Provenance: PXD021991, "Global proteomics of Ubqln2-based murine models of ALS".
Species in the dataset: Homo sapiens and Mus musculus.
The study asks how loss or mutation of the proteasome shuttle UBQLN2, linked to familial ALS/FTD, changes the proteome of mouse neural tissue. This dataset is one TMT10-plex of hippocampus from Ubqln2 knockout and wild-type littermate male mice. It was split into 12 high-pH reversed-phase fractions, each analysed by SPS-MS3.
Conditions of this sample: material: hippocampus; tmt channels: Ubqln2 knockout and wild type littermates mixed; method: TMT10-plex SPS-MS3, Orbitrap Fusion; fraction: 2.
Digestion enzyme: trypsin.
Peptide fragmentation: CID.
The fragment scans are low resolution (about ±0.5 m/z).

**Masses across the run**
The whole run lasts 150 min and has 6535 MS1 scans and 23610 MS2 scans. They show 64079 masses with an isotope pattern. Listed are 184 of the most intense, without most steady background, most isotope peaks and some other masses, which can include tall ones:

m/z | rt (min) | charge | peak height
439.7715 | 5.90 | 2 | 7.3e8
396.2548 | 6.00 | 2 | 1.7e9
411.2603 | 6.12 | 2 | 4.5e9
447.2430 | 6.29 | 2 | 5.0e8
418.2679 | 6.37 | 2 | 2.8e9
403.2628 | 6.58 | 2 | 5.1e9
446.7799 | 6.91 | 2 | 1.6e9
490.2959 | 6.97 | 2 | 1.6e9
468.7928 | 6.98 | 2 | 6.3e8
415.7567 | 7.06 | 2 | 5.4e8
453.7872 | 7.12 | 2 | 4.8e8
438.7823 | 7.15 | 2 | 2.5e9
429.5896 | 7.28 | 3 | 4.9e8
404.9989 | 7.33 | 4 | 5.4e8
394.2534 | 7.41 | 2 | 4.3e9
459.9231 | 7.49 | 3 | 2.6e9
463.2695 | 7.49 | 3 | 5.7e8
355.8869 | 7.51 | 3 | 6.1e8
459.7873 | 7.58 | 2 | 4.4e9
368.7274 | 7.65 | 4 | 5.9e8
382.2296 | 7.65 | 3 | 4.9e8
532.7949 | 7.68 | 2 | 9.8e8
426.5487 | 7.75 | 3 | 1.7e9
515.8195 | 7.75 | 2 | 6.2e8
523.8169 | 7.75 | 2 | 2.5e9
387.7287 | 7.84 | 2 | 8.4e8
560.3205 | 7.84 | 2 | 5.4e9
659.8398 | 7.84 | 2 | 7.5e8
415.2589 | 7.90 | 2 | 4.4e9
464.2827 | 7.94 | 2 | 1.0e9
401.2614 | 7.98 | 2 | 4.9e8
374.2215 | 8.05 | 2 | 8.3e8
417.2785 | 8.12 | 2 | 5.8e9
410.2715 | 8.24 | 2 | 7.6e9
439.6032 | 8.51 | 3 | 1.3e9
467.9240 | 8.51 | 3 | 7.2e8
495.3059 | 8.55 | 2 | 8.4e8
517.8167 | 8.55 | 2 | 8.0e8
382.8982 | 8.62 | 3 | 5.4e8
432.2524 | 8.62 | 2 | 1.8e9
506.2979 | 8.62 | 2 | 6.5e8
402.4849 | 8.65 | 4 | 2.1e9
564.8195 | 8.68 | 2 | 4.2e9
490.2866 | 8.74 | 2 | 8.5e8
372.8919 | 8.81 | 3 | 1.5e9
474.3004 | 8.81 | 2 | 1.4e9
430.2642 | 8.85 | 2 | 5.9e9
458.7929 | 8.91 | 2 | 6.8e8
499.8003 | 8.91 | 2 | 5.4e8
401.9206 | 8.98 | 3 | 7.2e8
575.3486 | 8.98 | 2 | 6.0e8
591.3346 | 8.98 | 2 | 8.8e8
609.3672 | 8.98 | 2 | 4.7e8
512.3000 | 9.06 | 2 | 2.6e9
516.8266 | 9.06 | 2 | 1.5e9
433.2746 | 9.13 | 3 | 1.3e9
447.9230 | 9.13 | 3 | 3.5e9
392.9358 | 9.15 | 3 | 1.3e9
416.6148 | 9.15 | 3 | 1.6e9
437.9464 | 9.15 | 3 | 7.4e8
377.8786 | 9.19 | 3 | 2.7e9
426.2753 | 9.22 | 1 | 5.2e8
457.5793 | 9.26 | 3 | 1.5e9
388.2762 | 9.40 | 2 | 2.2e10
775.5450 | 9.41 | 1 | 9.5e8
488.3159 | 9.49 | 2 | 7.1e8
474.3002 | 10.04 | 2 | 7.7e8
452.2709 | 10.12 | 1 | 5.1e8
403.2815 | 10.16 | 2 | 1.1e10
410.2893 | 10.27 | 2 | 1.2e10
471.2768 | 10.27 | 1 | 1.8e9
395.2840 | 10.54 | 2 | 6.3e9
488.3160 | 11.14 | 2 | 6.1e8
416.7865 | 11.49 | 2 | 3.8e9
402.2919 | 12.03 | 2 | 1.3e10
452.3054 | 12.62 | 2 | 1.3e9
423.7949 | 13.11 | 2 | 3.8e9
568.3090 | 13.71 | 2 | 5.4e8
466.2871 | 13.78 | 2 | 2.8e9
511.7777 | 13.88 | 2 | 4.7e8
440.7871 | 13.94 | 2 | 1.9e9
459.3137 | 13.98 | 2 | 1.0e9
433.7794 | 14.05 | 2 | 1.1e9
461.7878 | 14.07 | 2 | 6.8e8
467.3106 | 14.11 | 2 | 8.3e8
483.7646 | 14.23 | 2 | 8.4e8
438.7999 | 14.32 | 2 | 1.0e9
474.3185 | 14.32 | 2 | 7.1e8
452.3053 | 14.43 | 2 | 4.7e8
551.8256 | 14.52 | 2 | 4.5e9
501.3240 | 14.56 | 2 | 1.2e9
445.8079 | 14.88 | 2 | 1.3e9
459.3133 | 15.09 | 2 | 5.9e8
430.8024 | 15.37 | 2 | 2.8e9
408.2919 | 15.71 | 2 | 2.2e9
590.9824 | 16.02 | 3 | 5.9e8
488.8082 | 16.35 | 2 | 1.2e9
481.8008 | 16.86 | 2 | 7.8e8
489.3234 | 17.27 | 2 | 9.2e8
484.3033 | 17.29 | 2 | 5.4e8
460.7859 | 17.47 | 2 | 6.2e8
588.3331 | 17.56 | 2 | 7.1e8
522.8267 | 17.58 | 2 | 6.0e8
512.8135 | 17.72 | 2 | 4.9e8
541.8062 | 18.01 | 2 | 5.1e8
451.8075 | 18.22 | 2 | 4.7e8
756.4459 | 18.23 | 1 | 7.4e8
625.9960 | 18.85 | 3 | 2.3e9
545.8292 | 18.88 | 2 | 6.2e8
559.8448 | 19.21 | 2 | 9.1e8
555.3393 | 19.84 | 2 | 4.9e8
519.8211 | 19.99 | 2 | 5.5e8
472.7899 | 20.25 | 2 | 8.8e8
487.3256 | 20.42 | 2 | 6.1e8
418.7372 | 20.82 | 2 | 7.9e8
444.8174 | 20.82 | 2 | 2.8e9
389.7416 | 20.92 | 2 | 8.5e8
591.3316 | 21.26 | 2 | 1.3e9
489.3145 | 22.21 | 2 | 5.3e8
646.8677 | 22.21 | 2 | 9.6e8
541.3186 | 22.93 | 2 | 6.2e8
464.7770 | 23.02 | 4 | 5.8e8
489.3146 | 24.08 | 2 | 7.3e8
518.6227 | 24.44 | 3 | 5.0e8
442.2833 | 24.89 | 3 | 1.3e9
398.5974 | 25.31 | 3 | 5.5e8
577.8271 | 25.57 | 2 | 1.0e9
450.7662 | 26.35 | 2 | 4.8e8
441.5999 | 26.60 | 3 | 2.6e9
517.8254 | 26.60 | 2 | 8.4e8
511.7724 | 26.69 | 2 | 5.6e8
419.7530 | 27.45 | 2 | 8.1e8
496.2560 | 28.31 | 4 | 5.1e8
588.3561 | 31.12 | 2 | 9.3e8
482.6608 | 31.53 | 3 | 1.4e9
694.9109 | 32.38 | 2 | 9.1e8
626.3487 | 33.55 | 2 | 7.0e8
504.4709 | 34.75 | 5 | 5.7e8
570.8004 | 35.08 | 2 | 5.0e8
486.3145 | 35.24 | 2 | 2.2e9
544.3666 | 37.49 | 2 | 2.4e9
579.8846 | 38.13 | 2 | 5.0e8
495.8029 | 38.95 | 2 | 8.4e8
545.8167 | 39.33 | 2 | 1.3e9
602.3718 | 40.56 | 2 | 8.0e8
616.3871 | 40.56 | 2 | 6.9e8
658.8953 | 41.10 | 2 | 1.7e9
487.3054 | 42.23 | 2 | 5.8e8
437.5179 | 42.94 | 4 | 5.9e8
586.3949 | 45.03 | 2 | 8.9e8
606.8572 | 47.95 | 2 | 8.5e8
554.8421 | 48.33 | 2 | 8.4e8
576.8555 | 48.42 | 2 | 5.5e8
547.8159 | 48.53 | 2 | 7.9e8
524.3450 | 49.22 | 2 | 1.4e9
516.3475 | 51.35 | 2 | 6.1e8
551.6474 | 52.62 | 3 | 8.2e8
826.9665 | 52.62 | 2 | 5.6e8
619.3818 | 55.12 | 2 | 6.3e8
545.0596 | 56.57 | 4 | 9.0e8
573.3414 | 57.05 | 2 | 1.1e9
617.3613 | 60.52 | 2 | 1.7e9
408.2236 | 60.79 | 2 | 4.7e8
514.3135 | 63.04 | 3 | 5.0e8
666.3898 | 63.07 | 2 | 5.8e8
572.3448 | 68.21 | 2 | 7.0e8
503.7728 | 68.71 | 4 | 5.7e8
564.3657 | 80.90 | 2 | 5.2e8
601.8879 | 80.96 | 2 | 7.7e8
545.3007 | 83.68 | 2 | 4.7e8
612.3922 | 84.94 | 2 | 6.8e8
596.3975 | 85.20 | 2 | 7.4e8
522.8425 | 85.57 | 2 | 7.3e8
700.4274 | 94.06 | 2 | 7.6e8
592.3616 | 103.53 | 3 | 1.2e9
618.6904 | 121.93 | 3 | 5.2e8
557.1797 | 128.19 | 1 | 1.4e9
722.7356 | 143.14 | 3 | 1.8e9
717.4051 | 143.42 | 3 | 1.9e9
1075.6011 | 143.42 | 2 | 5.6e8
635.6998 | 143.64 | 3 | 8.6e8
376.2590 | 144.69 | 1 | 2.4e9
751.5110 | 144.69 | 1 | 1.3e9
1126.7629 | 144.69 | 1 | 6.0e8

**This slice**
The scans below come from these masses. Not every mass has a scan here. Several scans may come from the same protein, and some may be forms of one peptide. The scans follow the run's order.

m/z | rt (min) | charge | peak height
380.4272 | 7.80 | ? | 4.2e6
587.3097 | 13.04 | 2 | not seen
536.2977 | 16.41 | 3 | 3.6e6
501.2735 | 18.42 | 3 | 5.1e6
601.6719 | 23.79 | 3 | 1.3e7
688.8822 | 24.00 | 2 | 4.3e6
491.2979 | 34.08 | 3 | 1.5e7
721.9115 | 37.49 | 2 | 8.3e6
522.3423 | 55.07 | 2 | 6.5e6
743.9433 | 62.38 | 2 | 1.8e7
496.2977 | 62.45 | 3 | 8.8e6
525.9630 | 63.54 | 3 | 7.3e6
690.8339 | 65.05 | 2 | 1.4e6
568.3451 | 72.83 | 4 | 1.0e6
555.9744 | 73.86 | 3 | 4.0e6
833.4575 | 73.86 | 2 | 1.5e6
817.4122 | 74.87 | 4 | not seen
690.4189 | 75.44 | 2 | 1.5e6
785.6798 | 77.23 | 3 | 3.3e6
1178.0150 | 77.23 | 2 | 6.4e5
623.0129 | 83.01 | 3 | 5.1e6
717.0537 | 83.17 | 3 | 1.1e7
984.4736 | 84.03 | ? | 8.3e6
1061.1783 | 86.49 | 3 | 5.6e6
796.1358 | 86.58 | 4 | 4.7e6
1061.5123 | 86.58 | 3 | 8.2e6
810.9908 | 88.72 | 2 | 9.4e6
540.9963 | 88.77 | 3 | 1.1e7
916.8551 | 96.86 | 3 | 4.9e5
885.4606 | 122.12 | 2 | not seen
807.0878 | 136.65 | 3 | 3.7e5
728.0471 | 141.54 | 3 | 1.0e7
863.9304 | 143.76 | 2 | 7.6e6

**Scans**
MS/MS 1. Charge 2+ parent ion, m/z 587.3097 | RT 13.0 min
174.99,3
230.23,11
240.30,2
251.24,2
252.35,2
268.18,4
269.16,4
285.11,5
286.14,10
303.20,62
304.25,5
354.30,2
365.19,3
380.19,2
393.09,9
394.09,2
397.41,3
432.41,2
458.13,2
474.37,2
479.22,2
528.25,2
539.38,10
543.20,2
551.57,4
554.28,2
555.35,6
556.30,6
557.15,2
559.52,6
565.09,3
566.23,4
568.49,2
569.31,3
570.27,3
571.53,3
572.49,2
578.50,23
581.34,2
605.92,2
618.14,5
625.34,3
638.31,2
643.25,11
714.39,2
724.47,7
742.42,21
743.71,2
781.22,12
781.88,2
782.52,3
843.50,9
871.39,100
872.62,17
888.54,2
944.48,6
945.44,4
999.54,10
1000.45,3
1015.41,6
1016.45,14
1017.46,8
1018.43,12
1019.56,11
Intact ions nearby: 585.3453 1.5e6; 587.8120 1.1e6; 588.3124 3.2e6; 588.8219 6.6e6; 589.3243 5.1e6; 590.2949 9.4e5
ID: (+229.16)-YYSVEQR
Posterior probability: 98%
From: R3H domain-containing protein 2 (R3hdm2, Q80TM6)
Fragment matches:
- b5, 871.39
- y2, 303.20
- precursor-18^2, 578.50
- b4, 742.42
- y6, 781.22
- b3, 643.25
- y2-17, 286.14
- b6, 999.54
- b1, 393.09
- b4-18, 724.47
- b2, 556.30
- y5, 618.14
- y2-18, 285.11
- y1, 174.99
- a1, 365.19
- b3-18, 625.34
- b6 13C, 1000.45
- a2, 528.25
- b1 13C, 394.09
- b2 13C, 557.15

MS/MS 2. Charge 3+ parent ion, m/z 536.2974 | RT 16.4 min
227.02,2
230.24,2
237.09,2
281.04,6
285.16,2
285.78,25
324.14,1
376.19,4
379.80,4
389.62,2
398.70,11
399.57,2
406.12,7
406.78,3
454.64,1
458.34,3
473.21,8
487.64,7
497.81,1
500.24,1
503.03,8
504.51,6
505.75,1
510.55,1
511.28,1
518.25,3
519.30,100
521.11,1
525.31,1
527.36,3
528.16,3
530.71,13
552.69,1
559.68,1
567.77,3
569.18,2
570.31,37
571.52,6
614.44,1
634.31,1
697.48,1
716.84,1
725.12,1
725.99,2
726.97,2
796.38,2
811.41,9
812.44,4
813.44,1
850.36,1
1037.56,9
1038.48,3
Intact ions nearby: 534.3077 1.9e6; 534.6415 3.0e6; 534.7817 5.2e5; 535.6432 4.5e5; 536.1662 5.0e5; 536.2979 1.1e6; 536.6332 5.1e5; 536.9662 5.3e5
ID: (+229.16)-HMQANPEPPK(+229.16)
Posterior probability: 99%
From: Ras suppressor protein 1 (Rsu1, Q01730)
Fragment matches:
- b7^2, 519.30
- y3, 570.31
- y3^2, 285.78
- y5^2, 398.70
- b7, 1037.56
- b5, 811.41
- y2, 473.21
- b5^2, 406.12
- y1, 376.19
- b5 13C, 812.44
- b7 13C, 1038.48
- b8^2, 567.77
- y5, 796.38
- y2^2, 237.09

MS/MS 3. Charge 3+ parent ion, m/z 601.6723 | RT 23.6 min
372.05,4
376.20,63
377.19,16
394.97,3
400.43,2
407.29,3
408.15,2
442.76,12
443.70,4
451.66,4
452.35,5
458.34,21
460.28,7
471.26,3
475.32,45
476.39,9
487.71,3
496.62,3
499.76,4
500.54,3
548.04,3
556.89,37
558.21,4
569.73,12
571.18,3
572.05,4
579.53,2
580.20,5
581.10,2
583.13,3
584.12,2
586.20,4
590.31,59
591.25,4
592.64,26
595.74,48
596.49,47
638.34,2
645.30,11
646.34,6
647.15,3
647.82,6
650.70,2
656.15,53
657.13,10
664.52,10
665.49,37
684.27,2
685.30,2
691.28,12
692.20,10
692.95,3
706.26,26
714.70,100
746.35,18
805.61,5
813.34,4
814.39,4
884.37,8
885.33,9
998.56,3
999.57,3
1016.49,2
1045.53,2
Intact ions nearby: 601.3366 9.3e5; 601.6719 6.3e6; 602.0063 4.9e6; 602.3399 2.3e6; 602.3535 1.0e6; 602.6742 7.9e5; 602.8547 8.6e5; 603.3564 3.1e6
ID: (+229.16)-AVASSPAANNSEVK(+229.16)
Posterior probability: 99%
From: Calmodulin-regulated spectrin-associated protein 3 (Camsap3, Q80VC9)
Fragment matches:
- b13^2, 714.70
- y1, 376.20
- precursor-18^3, 595.74
- y2, 475.32
- b10^2, 556.89
- y2-17, 458.34
- y1 13C, 377.19
- b8^2, 442.76
- y4, 691.28
- b5, 645.30
- y2 13C, 476.39
- b8, 884.37
- b5 13C, 646.34
- b7, 813.34
- b9^2, 499.76
- b4, 558.21
- b9, 998.56
- b3, 471.26
- b7^2, 407.29

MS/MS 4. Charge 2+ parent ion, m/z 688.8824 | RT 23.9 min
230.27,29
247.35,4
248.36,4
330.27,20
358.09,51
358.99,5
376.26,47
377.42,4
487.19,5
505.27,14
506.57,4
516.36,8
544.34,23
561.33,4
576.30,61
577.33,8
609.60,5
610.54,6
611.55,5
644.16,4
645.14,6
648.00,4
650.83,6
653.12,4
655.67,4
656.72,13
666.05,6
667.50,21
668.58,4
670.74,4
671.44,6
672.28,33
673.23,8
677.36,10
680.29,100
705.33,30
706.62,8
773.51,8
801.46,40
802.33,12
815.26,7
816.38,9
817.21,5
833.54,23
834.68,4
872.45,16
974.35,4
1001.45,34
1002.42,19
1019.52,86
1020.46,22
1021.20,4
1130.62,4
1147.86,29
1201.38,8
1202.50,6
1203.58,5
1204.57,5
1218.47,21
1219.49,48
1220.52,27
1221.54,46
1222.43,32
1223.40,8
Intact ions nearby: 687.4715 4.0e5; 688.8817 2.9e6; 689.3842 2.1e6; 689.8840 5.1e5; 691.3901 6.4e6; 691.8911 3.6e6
ID: (+229.16)-QWQEAEK(+229.16)
Posterior probability: 99%
From: Calmodulin-regulated spectrin-associated protein 3 (Camsap3, Q80VC9)
Fragment matches:
- precursor-18^2, 680.29
- y6, 1019.52
- y3, 576.30
- b1, 358.09
- y1, 376.26
- b4, 801.46
- b6, 1001.45
- b3, 672.28
- y4, 705.33
- y5, 833.54
- b2, 544.34
- y6 13C, 1020.46
- a1, 330.27
- b6 13C, 1002.42
- b5, 872.45
- y2, 505.27
- b4 13C, 802.33
- y5-17, 816.38
- b3 13C, 673.23
- y3 13C, 577.33
- a2, 516.36
- b1 13C, 358.99
- y2-18, 487.19
- y5-17 13C, 817.21
- y1 13C, 377.42
- y5 13C, 834.68

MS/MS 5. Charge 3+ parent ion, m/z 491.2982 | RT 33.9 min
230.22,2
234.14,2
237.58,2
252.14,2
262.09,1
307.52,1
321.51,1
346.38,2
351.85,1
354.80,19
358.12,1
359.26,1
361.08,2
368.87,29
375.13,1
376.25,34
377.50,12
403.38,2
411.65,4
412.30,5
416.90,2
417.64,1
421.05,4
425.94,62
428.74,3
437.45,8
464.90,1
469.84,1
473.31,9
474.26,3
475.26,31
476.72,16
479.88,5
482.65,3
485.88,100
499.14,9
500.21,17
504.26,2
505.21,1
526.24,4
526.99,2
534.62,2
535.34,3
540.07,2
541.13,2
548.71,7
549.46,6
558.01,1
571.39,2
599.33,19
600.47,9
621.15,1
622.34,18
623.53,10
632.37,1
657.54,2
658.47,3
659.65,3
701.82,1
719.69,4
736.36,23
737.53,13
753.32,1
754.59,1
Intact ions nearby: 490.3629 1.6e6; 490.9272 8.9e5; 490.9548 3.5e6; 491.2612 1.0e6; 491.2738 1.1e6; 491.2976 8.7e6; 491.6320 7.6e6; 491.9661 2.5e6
ID: (+229.16)-QQLHNFVK(+229.16)
Posterior probability: 99%
From: Arf-GAP with coiled-coil, ANK repeat and PH domain-containing protein (Acap3, Q6NXL5)
Fragment matches:
- b5^2, 425.94
- y1, 376.25
- y2, 475.26
- y4^2 or b4^2, 368.87
- y4 or b4, 736.36
- b3, 599.33
- y3, 622.34
- b3 13C, 600.47
- b6^2, 499.14
- a3, 571.39

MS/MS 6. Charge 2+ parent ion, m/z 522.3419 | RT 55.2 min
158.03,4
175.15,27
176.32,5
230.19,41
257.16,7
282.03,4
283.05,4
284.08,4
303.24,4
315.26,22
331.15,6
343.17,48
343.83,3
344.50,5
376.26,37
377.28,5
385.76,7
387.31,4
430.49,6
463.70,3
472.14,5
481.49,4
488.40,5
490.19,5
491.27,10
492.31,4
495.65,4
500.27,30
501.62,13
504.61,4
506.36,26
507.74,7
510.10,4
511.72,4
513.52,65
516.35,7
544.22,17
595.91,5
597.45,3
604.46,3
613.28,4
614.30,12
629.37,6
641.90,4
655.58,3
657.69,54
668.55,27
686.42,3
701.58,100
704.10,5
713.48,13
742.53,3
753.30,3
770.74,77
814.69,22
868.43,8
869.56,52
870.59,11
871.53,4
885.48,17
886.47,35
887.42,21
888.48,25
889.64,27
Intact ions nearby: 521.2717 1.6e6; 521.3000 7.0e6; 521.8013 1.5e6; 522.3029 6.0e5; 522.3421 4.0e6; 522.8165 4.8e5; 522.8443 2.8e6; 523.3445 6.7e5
ID: (+229.16)-TVNLLVR
Posterior probability: 99%
From: MAM domain-containing glycosylphosphatidylinositol anchor protein 1 (Mdga1, Q0PMG2)
Fragment matches:
- b5, 770.74
- precursor-18^2, 513.52
- b6, 869.56
- y4, 500.27
- y1, 175.15
- b3, 544.22
- y6, 713.48
- y5, 614.30
- b6 13C, 870.59
- y2-17, 257.16
- a3, 516.35
- b1, 331.15
- b2, 430.49
- y3, 387.31
- y1-17, 158.03
- a1, 303.24
- y5-17, 597.45
- a5, 742.53

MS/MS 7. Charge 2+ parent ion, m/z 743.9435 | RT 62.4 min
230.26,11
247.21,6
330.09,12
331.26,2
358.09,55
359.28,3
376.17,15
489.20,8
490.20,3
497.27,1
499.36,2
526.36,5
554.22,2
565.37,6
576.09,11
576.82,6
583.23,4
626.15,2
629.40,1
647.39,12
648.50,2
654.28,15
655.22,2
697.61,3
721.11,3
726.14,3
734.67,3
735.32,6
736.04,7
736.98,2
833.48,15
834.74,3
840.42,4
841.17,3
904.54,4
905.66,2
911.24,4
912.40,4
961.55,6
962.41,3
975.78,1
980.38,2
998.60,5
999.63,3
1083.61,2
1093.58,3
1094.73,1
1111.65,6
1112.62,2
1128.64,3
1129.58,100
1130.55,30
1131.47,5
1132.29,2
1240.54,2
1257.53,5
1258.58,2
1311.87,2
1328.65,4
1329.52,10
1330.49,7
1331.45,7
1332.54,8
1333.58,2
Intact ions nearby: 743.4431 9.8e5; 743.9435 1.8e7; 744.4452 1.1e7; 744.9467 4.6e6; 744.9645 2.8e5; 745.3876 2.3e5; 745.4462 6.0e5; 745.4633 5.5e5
ID: (+229.16)-QPAGAWASIK(+229.16)
Posterior probability: 99%
From: A-kinase anchor protein 5 (Akap5, D3YVF0)
Fragment matches:
- y9, 1129.58
- b1, 358.09
- y9 13C, 1130.55
- y5, 833.48
- b5, 654.28
- y1, 376.17
- a1, 330.09
- y4, 647.39
- y3, 576.09
- y2, 489.20
- y7, 961.55
- b3, 526.36
- b8, 998.60
- y6, 904.54
- b4, 583.23
- b6, 840.42
- b9-18, 1093.58
- y7 13C, 962.41
- b8 13C, 999.63
- y2 13C, 490.20
- a9, 1083.61
- y4 13C, 648.50
- b5 13C, 655.22
- y6 13C, 905.66

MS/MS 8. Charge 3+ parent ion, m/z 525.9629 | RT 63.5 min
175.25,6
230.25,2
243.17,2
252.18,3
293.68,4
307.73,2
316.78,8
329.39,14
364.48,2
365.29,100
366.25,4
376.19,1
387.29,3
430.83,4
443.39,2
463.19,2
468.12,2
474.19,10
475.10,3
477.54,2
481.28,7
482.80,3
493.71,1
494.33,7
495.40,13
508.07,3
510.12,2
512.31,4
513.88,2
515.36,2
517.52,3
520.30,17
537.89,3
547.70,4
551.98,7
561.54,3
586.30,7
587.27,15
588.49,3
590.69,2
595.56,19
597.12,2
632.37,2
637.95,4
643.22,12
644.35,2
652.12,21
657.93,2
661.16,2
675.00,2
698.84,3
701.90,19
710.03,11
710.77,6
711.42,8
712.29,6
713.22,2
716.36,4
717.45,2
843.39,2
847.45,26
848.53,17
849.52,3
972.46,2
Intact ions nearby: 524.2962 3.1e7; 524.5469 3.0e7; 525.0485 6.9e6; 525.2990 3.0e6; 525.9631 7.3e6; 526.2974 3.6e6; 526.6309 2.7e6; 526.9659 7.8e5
ID: (+229.16)-VREDMELSLVR
Posterior probability: 99%
From: Arf-GAP with coiled-coil, ANK repeat and PH domain-containing protein (Acap3, Q6NXL5)
Fragment matches:
- b4^2, 365.29
- y7, 847.45
- b9^2, 652.12
- b8^2, 595.56
- precursor-18^3, 520.30
- y7 13C, 848.53
- y5, 587.27
- b1, 329.39
- b6^2, 495.40
- b9-18^2 or b9-17^2, 643.22
- y4, 474.19
- b4-18, 711.42
- b7^2, 551.98
- y1, 175.25
- y6, 716.36
- b5^2, 430.83
- y3, 387.29
- y4 13C, 475.10
- y6 13C, 717.45
- b2^2, 243.17
- b3^2, 307.73

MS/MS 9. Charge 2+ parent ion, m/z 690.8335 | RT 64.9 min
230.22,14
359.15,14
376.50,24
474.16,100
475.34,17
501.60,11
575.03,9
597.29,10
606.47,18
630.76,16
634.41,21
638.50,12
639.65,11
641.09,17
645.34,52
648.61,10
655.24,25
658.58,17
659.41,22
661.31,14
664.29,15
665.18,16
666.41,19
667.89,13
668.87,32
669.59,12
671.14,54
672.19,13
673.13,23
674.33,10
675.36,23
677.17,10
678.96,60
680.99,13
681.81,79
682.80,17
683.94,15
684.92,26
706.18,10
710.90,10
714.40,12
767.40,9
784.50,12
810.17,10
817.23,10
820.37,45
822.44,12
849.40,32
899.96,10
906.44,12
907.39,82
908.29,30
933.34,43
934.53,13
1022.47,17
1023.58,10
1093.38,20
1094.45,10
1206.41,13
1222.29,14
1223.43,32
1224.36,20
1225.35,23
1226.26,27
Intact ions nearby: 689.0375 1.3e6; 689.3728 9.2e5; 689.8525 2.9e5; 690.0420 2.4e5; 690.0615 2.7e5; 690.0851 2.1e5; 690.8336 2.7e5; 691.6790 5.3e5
ID: (+229.16)-EDC(+57.02)WIC(+57.02)IR
Posterior probability: 99%
From: Cytochrome b5 reductase 4 (Cyb5r4, Q3TDX8)
Fragment matches:
- b2, 474.16
- y6, 907.39
- precursor-18^2, 681.81
- b4, 820.37
- b5, 933.34
- y6 13C, 908.29
- b6, 1093.38
- b2 13C, 475.34
- y7, 1022.47
- b1, 359.15
- b7, 1206.41
- b5 13C, 934.53
- b6 13C, 1094.45
- y7 13C, 1023.58

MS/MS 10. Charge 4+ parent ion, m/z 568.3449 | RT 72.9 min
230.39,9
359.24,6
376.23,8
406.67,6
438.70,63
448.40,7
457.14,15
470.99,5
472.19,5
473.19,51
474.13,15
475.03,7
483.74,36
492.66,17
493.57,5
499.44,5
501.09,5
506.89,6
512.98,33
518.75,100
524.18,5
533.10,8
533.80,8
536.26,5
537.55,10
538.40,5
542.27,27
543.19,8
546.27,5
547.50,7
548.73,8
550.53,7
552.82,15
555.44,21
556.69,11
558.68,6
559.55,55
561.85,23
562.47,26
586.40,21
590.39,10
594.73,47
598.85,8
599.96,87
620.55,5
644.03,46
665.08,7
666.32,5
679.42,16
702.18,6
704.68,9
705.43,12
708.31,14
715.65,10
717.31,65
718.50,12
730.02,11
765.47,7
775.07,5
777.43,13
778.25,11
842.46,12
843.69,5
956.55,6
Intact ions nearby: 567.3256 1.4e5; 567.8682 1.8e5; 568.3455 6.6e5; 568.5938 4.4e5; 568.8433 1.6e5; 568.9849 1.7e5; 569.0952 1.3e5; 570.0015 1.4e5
ID: (+229.16)-ENPNQTAVIK(+229.16)PFPK(+229.16)
Posterior probability: 99%
From: Metabotropic glutamate receptor 5 (Grm5, Q3UVX5)
Fragment matches:
- y12^3, 599.96
- y4, 717.31
- y2 or b2, 473.19
- y7^2, 644.03
- b7-18^2, 483.74
- b8^2 or a3, 542.27
- b7^2, 492.66
- y8^2, 679.42
- b10^2, 777.43
- y4 13C, 718.50
- y9^2, 730.02
- b9^2, 598.85
- y1, 376.23
- y13^2, 956.55

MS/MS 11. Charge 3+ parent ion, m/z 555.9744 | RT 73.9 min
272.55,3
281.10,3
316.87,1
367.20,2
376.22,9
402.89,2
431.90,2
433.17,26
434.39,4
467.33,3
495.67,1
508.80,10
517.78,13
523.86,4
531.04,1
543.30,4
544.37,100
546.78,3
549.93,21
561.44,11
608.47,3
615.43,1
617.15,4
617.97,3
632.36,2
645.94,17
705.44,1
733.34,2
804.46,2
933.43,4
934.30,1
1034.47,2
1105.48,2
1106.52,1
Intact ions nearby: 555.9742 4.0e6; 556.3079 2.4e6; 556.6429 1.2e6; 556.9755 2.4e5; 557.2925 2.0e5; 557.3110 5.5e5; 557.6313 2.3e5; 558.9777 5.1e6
ID: (+229.16)-LAC(+57.02)MVETAQGK(+229.16)
Posterior probability: 99%
From: ATP-dependent RNA helicase DHX29 (Dhx29, Q6PGC1)
Fragment matches:
- b8-18^2, 544.37
- y2, 433.17
- precursor-18^3, 549.93
- b10^2, 645.94
- b7^2, 517.78
- y3, 561.44
- b7-18^2, 508.80
- y1, 376.22
- b6, 933.43
- y3-18, 543.30
- b9^2, 617.15
- b9-18^2, 608.47
- y3^2, 281.10
- y8^2, 546.78
- b6^2, 467.33
- b5^2, 402.89
- y6^2, 431.90
- b8, 1105.48
- y5, 733.34
- b5, 804.46
- y4, 632.36
- b7, 1034.47
- b6 13C, 934.30
- b8 13C, 1106.52

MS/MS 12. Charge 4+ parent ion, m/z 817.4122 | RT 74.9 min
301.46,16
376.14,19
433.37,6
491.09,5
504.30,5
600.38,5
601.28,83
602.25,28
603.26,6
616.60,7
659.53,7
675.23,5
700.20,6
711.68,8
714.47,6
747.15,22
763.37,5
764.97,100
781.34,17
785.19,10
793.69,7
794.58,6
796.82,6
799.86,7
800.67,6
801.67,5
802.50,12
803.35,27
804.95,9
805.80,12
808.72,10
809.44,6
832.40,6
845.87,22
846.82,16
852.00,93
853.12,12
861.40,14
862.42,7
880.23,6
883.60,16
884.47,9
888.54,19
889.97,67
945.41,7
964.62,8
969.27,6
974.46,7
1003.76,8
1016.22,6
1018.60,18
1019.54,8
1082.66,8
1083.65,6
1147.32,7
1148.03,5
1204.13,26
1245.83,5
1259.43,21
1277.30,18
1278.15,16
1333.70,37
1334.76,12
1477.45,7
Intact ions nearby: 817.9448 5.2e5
ID: (+229.16)-GGPPGQFHDNANGGQN(+0.98)GTVQEIM(+15.99)IPAGK(+229.16)
Posterior probability: 70%
Close rivals: (+229.16)-GGPPGQFHDNAN(+0.98)GGQNGTVQEIM(+15.99)IPAGK(+229.16) (20%)
From: Far upstream element-binding protein 2 (Khsrp, Q3U0V1)
Fragment matches under the best match:
- y4, 601.28
- b16^2, 889.97
- b24^2, 1333.70
- y4 13C, 602.25
- y1, 376.14
- b19^2, 1018.60
- b23^2, 1277.30
- y4^2, 301.46
- y6, 861.40
- y13^2, 802.50
- b12^2, 711.68
- b20^2, 1082.66
- y6 13C, 862.42
- y7, 974.46
- y21^3, 799.86
- y2, 433.37
- b15^2, 832.40
- y18^2, 1016.22
- y5, 714.47
- y3, 504.30

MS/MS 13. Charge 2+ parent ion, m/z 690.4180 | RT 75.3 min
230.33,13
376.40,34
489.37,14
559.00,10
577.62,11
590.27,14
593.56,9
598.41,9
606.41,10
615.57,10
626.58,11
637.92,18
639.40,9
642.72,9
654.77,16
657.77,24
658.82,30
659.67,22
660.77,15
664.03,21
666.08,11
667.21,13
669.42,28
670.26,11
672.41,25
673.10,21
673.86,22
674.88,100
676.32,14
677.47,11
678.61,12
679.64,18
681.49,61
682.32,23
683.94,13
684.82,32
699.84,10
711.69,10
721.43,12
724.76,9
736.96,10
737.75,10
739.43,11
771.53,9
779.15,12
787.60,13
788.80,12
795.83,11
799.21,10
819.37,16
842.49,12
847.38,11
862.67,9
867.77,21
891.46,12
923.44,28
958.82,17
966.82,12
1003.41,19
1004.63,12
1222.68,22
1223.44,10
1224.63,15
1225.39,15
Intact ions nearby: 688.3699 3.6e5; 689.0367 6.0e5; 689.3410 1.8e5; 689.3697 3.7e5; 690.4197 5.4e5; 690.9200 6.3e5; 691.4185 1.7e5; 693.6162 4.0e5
ID: (+229.16)-FSEQGLLK(+229.16)
Posterior probability: 90%
From: Receptor-type tyrosine-protein phosphatase zeta (Ptprz1, B9EKR1)
Fragment matches:
- precursor-18^2, 681.49
- y1, 376.40
- y2, 489.37
- y5, 787.60
- b4, 721.43
- b6, 891.46
- b3, 593.56

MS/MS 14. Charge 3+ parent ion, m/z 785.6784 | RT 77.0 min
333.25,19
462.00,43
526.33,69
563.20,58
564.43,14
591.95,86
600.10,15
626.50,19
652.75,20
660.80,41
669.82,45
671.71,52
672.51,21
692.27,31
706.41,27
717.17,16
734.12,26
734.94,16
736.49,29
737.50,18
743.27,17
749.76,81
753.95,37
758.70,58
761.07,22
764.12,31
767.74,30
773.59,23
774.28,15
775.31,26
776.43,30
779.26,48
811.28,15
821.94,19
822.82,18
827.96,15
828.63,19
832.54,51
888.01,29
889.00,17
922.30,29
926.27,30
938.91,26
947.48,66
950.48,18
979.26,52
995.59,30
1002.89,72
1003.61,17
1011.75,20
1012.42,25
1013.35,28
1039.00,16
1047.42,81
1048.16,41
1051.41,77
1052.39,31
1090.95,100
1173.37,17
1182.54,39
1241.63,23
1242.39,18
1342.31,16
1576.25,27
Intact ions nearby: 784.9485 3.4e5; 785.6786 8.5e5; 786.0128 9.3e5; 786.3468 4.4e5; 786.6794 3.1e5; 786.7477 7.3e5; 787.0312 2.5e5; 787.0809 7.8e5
ID: (+229.16)-TQNYWEMC(+57.02)SFSETEASR
Posterior probability: 99%
From: Inactive phospholipase C-like protein 1 (Plcl1, Q3USB7)
Fragment matches:
- b16^2, 1090.95
- b15^2, 1047.42
- b6, 1051.41
- b14-18^2, 1002.89
- b13^2, 947.48
- y5, 563.20
- b8^2, 671.71
- b11^2, 832.54
- y7, 779.26
- y4 or b5^2, 462.00
- b7, 1182.54
- y6, 692.27
- b6 13C, 1052.39
- y8, 926.27
- b12-18^2, 888.01
- b5, 922.30
- y9, 1013.35
- b9-18^2, 706.41
- b14^2, 1011.75
- y11^2, 652.75
- y3, 333.25
- y10, 1173.37
- y12^2, 717.17

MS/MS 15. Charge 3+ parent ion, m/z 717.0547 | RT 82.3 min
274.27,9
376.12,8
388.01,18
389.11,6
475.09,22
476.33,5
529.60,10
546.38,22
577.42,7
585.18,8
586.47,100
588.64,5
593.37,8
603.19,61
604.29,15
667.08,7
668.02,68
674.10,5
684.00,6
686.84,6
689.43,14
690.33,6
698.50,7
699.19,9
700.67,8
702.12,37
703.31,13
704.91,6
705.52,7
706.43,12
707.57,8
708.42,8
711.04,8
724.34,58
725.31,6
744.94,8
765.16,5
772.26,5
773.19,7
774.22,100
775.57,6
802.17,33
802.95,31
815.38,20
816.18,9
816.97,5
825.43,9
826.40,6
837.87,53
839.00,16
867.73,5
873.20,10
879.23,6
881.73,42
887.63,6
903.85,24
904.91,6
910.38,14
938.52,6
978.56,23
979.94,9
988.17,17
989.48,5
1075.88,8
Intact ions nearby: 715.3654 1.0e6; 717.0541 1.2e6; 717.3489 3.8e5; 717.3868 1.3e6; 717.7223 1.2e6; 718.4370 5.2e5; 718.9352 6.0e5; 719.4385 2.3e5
ID: (+229.16)-ETLENQNLYLVGASNVR
Posterior probability: 99%
From: Anoctamin-10 (Ano10, Q8BH79)
Fragment matches:
- b11^2, 774.22
- b8^2, 586.47
- b9^2, 668.02
- y6, 603.19
- y13^2 or b10^2, 724.34
- b13^2, 837.87
- b14^2, 881.73
- y7 or b4, 702.12
- b12^2, 802.17
- y9, 978.56
- y10^2 or y5, 546.38
- y4, 475.09
- y8, 815.38
- y3, 388.01
- b16^2, 988.17
- y6 13C, 604.29
- y2, 274.27
- precursor-18^3, 711.04
- y6-18, 585.18
- b15^2, 938.52
- y3 13C, 389.11

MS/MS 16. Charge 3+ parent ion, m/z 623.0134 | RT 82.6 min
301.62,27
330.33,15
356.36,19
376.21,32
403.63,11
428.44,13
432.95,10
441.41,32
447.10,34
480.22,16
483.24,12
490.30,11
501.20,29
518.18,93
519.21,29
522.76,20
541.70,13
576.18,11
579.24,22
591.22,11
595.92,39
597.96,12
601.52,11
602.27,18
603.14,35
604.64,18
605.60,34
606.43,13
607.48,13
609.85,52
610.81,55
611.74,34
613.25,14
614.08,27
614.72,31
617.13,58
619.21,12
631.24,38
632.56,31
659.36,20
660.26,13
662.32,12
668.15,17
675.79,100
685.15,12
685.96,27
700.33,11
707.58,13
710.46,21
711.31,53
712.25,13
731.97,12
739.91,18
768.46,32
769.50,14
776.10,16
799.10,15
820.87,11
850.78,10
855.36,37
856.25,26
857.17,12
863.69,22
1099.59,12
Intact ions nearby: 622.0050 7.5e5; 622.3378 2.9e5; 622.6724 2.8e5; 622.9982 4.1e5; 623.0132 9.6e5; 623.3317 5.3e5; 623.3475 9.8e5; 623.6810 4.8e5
ID: (+229.16)-SPSPISTLSHLAGSAGR
Posterior probability: 99%
From: Metabotropic glutamate receptor 5 (Grm5, Q3UVX5)
Fragment matches:
- b11^2, 675.79
- y6, 518.18
- precursor-18^3, 617.13
- b5, 711.31
- b10-18^2, 609.85
- y7, 631.24
- y9, 855.36
- y5, 447.10
- y8, 768.46
- y6 13C, 519.21
- b3, 501.20
- y9 13C, 856.25
- y12^2, 579.24
- y16^2, 776.10
- y8 13C, 769.50
- y7-18, 613.25
- b5 13C, 712.25
- y9^2, 428.44
- b9, 1099.59
- b3-18, 483.24

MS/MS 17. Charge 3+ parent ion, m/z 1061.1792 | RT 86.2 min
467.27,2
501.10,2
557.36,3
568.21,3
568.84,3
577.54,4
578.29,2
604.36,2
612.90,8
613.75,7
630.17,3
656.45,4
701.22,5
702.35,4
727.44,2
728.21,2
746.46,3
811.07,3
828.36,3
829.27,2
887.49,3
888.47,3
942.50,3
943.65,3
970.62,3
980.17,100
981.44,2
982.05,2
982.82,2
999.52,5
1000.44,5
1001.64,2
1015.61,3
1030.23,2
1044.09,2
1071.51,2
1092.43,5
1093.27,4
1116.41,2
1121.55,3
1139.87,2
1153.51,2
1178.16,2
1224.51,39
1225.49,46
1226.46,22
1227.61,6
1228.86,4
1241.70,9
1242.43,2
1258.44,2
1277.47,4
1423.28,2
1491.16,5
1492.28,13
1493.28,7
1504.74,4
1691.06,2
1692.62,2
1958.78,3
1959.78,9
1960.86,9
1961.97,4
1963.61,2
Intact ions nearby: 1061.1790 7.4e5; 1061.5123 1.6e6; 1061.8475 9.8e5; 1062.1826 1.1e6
ID: (+229.16)-QAQVATGGGPGAPPGSQPDYSAAWAEYYR
Posterior probability: 99%
From: Far upstream element-binding protein 2 (Khsrp, Q3U0V1)
Fragment matches:
- b12, 1224.51
- b9, 999.52
- y5, 701.22
- b4, 656.45
- y6, 887.49
- b8, 942.50
- y4, 630.17
- b3, 557.36
- y12^2, 746.46
- b6, 828.36
- b11, 1153.51
- y3, 501.10
- b5, 727.44
- y9, 1116.41

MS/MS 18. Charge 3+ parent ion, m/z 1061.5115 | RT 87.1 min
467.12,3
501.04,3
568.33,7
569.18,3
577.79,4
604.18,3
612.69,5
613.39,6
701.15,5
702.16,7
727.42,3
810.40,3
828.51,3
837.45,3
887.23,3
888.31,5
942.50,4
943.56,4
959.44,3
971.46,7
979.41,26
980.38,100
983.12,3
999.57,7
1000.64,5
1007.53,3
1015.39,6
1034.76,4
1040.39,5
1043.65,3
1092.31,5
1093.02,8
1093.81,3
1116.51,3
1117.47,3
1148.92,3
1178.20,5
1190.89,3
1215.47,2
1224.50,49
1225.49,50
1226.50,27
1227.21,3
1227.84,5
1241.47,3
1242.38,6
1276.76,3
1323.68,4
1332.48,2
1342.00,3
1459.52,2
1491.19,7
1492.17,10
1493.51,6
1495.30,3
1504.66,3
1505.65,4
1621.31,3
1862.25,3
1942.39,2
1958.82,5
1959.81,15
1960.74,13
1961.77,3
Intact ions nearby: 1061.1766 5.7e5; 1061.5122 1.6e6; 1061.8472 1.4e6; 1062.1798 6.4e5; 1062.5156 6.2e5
ID: (+229.16)-QAQVATGGGPGAPPGSQPDYSAAWAEYYR picked at isotope +1
Posterior probability: 85%
From: Far upstream element-binding protein 2 (Khsrp, Q3U0V1)
Fragment matches:
- b12, 1224.50
- y17^2, 979.41
- b9, 999.57
- y24^2, 1227.84
- y5, 701.15
- b9 13C, 1000.64
- b8, 942.50
- y3, 501.04
- y6, 887.23
- y22^2, 1148.92
- y9, 1116.51
- b25^2, 1276.76
- y9 13C, 1117.47
- b5, 727.42
- b6, 828.51

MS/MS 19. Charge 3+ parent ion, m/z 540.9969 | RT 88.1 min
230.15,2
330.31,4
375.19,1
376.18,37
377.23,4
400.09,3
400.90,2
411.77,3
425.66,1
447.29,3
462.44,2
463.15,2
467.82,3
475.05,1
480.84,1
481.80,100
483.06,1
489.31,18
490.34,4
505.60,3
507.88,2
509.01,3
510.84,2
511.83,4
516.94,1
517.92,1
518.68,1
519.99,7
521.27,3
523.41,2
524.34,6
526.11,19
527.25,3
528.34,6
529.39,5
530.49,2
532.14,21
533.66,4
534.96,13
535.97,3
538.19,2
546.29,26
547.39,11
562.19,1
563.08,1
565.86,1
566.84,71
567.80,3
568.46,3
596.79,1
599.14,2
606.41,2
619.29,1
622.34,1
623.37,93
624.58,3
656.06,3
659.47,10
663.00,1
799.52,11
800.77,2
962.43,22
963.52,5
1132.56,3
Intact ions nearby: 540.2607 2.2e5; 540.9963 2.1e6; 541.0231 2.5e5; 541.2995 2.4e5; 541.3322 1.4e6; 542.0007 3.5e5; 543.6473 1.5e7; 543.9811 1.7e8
ID: (+229.16)-GEIAQAYIGLK(+229.16)
Posterior probability: 99%
From: Unconventional myosin-Va (Myo5a, Q99104)
Fragment matches:
- b7^2, 481.80
- b10^2, 623.37
- b9^2, 566.84
- y1, 376.18
- y3, 546.29
- b7, 962.43
- y2, 489.31
- precursor-18^3, 534.96
- b6, 799.52
- y3 13C, 547.39
- y4, 659.47
- y3-18, 528.34
- b7 13C, 963.52
- y4^2, 330.31
- y1 13C, 377.23
- y2 13C, 490.34
- b6^2, 400.09
- y6^2, 447.29
- b9, 1132.56
- y5^2, 411.77

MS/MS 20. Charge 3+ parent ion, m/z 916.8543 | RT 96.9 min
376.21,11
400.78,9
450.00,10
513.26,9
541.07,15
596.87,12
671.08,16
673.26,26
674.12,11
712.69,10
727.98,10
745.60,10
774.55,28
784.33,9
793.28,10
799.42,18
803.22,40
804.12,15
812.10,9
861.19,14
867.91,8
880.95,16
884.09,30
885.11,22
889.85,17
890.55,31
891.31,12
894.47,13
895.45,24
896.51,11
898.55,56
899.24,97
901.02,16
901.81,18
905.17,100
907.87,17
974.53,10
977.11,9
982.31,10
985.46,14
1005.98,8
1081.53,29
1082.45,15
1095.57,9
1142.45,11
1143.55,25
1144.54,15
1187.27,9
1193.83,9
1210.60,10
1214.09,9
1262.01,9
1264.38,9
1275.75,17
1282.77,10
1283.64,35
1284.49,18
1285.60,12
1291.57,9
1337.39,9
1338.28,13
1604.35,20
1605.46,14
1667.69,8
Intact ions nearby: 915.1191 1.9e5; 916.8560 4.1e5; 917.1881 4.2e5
ID: (+229.16)-AAATLAAVSGTPGLGAQPAELGTHK(+229.16) picked at isotope +1
Posterior probability: 85%
From: Interferon regulatory factor 2-binding protein 2 (Irf2bp2, E9Q1P8)
Fragment matches:
- b8, 898.55
- y14^2, 803.22
- y8, 1081.53
- b11, 1143.55
- y6-18, 895.45
- b7, 799.42
- y8 13C, 1082.45
- b11 13C, 1144.54
- b9, 985.46
- y1, 376.21
- y6-18 13C, 896.51
- b20^2, 982.31
- y2, 513.26
- y5, 784.33

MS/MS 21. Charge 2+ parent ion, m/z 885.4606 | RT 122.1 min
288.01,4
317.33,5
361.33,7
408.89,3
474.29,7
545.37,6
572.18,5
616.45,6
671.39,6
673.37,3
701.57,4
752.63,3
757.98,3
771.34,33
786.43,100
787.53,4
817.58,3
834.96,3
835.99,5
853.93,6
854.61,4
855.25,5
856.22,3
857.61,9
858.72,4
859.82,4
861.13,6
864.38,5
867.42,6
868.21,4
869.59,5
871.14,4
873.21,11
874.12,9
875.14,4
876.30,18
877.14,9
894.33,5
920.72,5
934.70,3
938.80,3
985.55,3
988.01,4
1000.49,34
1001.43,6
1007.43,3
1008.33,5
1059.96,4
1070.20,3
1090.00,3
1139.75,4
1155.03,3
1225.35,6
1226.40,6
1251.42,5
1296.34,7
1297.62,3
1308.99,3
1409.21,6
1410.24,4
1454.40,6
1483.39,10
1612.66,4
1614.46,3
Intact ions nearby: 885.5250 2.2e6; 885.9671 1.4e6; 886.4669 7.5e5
ID: (+229.16)-MLAAYDLMIQESR
Posterior probability: 90%
From: Inactive phospholipase C-like protein 1 (Plcl1, Q3USB7)
Fragment matches:
- b2, 474.29
- b1, 361.33
- b3, 545.37
- b4, 616.45
- b6, 894.33
- b7, 1007.43

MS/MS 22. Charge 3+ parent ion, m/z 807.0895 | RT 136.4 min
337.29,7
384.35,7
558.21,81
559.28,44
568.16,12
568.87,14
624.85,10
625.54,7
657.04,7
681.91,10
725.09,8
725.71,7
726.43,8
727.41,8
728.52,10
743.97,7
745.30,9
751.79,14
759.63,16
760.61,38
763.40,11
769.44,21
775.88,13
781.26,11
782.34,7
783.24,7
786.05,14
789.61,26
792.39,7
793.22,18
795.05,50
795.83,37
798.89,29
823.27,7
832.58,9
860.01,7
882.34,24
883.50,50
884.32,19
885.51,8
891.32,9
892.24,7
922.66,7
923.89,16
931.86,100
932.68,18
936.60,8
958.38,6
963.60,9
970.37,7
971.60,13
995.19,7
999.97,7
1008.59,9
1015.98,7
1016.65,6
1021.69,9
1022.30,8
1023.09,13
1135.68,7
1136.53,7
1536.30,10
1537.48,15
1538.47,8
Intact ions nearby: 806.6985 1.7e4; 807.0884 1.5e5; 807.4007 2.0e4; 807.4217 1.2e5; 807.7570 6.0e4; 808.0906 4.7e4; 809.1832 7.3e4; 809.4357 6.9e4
ID: (+229.16)-AGLSDAFMILNSSPEVPASQR
Posterior probability: 90%
From: Plexin domain-containing protein 1 (Plxdc1, Q91ZV7)
Fragment matches:
- y17^2 or b16^2, 931.86
- y5 or b4, 558.21
- y8, 883.50
- b15^2, 882.34
- y8 13C, 884.32
- b11^2, 681.91
- b10^2, 624.85
- b7, 891.32
- b6-18, 726.43
- b8, 1022.30
- b9, 1135.68
- y9, 970.37
- b9 13C, 1136.53

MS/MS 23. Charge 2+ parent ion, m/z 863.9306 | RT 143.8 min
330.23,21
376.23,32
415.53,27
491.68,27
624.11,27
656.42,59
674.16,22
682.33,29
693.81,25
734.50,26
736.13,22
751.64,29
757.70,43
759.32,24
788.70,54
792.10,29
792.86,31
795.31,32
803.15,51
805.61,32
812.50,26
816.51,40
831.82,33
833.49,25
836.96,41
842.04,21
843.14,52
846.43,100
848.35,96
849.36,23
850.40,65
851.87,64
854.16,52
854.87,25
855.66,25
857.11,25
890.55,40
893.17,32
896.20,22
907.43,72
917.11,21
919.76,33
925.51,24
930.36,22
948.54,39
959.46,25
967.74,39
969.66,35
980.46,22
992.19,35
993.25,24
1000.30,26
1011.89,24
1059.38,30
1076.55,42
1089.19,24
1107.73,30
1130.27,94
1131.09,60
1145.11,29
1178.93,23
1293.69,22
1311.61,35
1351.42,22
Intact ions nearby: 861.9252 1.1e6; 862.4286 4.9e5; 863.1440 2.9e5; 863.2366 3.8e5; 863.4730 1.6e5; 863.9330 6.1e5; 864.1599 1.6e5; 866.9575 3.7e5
ID: no peptide assigned

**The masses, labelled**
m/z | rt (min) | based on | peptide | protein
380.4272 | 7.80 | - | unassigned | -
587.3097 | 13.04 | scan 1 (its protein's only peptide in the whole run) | (+229.16)-YYSVEQR | R3hdm2 (rests on one peptide)
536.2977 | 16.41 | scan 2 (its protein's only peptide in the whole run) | (+229.16)-HMQANPEPPK(+229.16) | Rsu1 (rests on one peptide)
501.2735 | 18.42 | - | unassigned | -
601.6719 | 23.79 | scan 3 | (+229.16)-AVASSPAANNSEVK(+229.16) | Camsap3
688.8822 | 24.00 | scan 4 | (+229.16)-QWQEAEK(+229.16) | Camsap3
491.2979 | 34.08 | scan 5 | (+229.16)-QQLHNFVK(+229.16) | Acap3
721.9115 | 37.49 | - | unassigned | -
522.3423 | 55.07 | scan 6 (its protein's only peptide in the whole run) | (+229.16)-TVNLLVR | Mdga1 (rests on one peptide)
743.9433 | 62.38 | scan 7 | (+229.16)-QPAGAWASIK(+229.16) | Akap5
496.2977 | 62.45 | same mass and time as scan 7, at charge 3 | (+229.16)-QPAGAWASIK(+229.16) | Akap5
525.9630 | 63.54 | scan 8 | (+229.16)-VREDMELSLVR | Acap3
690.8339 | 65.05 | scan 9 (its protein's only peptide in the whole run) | (+229.16)-EDC(+57.02)WIC(+57.02)IR | Cyb5r4 (rests on one peptide)
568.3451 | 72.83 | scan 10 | (+229.16)-ENPNQTAVIK(+229.16)PFPK(+229.16) | Grm5
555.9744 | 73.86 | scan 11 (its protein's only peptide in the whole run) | (+229.16)-LAC(+57.02)MVETAQGK(+229.16) | Dhx29 (rests on one peptide)
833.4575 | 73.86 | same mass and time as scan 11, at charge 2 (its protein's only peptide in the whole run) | (+229.16)-LAC(+57.02)MVETAQGK(+229.16) | Dhx29 (rests on one peptide)
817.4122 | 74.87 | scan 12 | (+229.16)-GGPPGQFHDNANGGQN(+0.98)GTVQEIM(+15.99)IPAGK(+229.16) (site uncertain) | Khsrp
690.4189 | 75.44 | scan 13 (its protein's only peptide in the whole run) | (+229.16)-FSEQGLLK(+229.16) | Ptprz1 (rests on one peptide)
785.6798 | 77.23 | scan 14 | (+229.16)-TQNYWEMC(+57.02)SFSETEASR | Plcl1
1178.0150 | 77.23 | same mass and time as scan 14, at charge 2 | (+229.16)-TQNYWEMC(+57.02)SFSETEASR | Plcl1
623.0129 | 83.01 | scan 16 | (+229.16)-SPSPISTLSHLAGSAGR | Grm5
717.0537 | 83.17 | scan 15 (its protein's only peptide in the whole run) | (+229.16)-ETLENQNLYLVGASNVR | Ano10 (rests on one peptide)
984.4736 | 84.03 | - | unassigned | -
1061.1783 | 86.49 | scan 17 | (+229.16)-QAQVATGGGPGAPPGSQPDYSAAWAEYYR | Khsrp
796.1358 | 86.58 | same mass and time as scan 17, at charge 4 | (+229.16)-QAQVATGGGPGAPPGSQPDYSAAWAEYYR | Khsrp
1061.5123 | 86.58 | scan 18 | (+229.16)-QAQVATGGGPGAPPGSQPDYSAAWAEYYR picked at isotope +1 | Khsrp
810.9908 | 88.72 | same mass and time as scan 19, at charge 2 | (+229.16)-GEIAQAYIGLK(+229.16) | Myo5a
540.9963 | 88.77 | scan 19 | (+229.16)-GEIAQAYIGLK(+229.16) | Myo5a
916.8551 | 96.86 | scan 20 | (+229.16)-AAATLAAVSGTPGLGAQPAELGTHK(+229.16) picked at isotope +1 | Irf2bp2
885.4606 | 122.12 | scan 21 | (+229.16)-MLAAYDLMIQESR | Plcl1
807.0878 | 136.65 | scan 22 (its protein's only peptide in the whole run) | (+229.16)-AGLSDAFMILNSSPEVPASQR | Plxdc1 (rests on one peptide)
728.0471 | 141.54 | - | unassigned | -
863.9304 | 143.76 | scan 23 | unassigned | -

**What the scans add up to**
- Scans 3 and 4: 2 peptides of Calmodulin-regulated spectrin-associated protein 3 (Camsap3, Q80VC9). These scans cover residues 551-564 and 920-926 of its 1252 residues.
- Scans 5 and 8: 2 peptides of Arf-GAP with coiled-coil, ANK repeat and PH domain-containing protein (Acap3, Q6NXL5). These scans cover residues 105-112 and 128-138 of its 833 residues.
- Scans 10 and 16: 2 peptides of Metabotropic glutamate receptor 5 (Grm5, Q3UVX5). These scans cover residues 940-953 and 1014-1030 of its 1203 residues.
- Scans 12, 17 and 18: 2 peptides of Far upstream element-binding protein 2 (Khsrp, Q3U0V1). These scans cover residues 218-245 and 656-684 of its 748 residues.
- Scans 14 and 21: 2 peptides of Inactive phospholipase C-like protein 1 (Plcl1, Q3USB7). These scans cover residues 607-623 and 968-980 of its 1096 residues.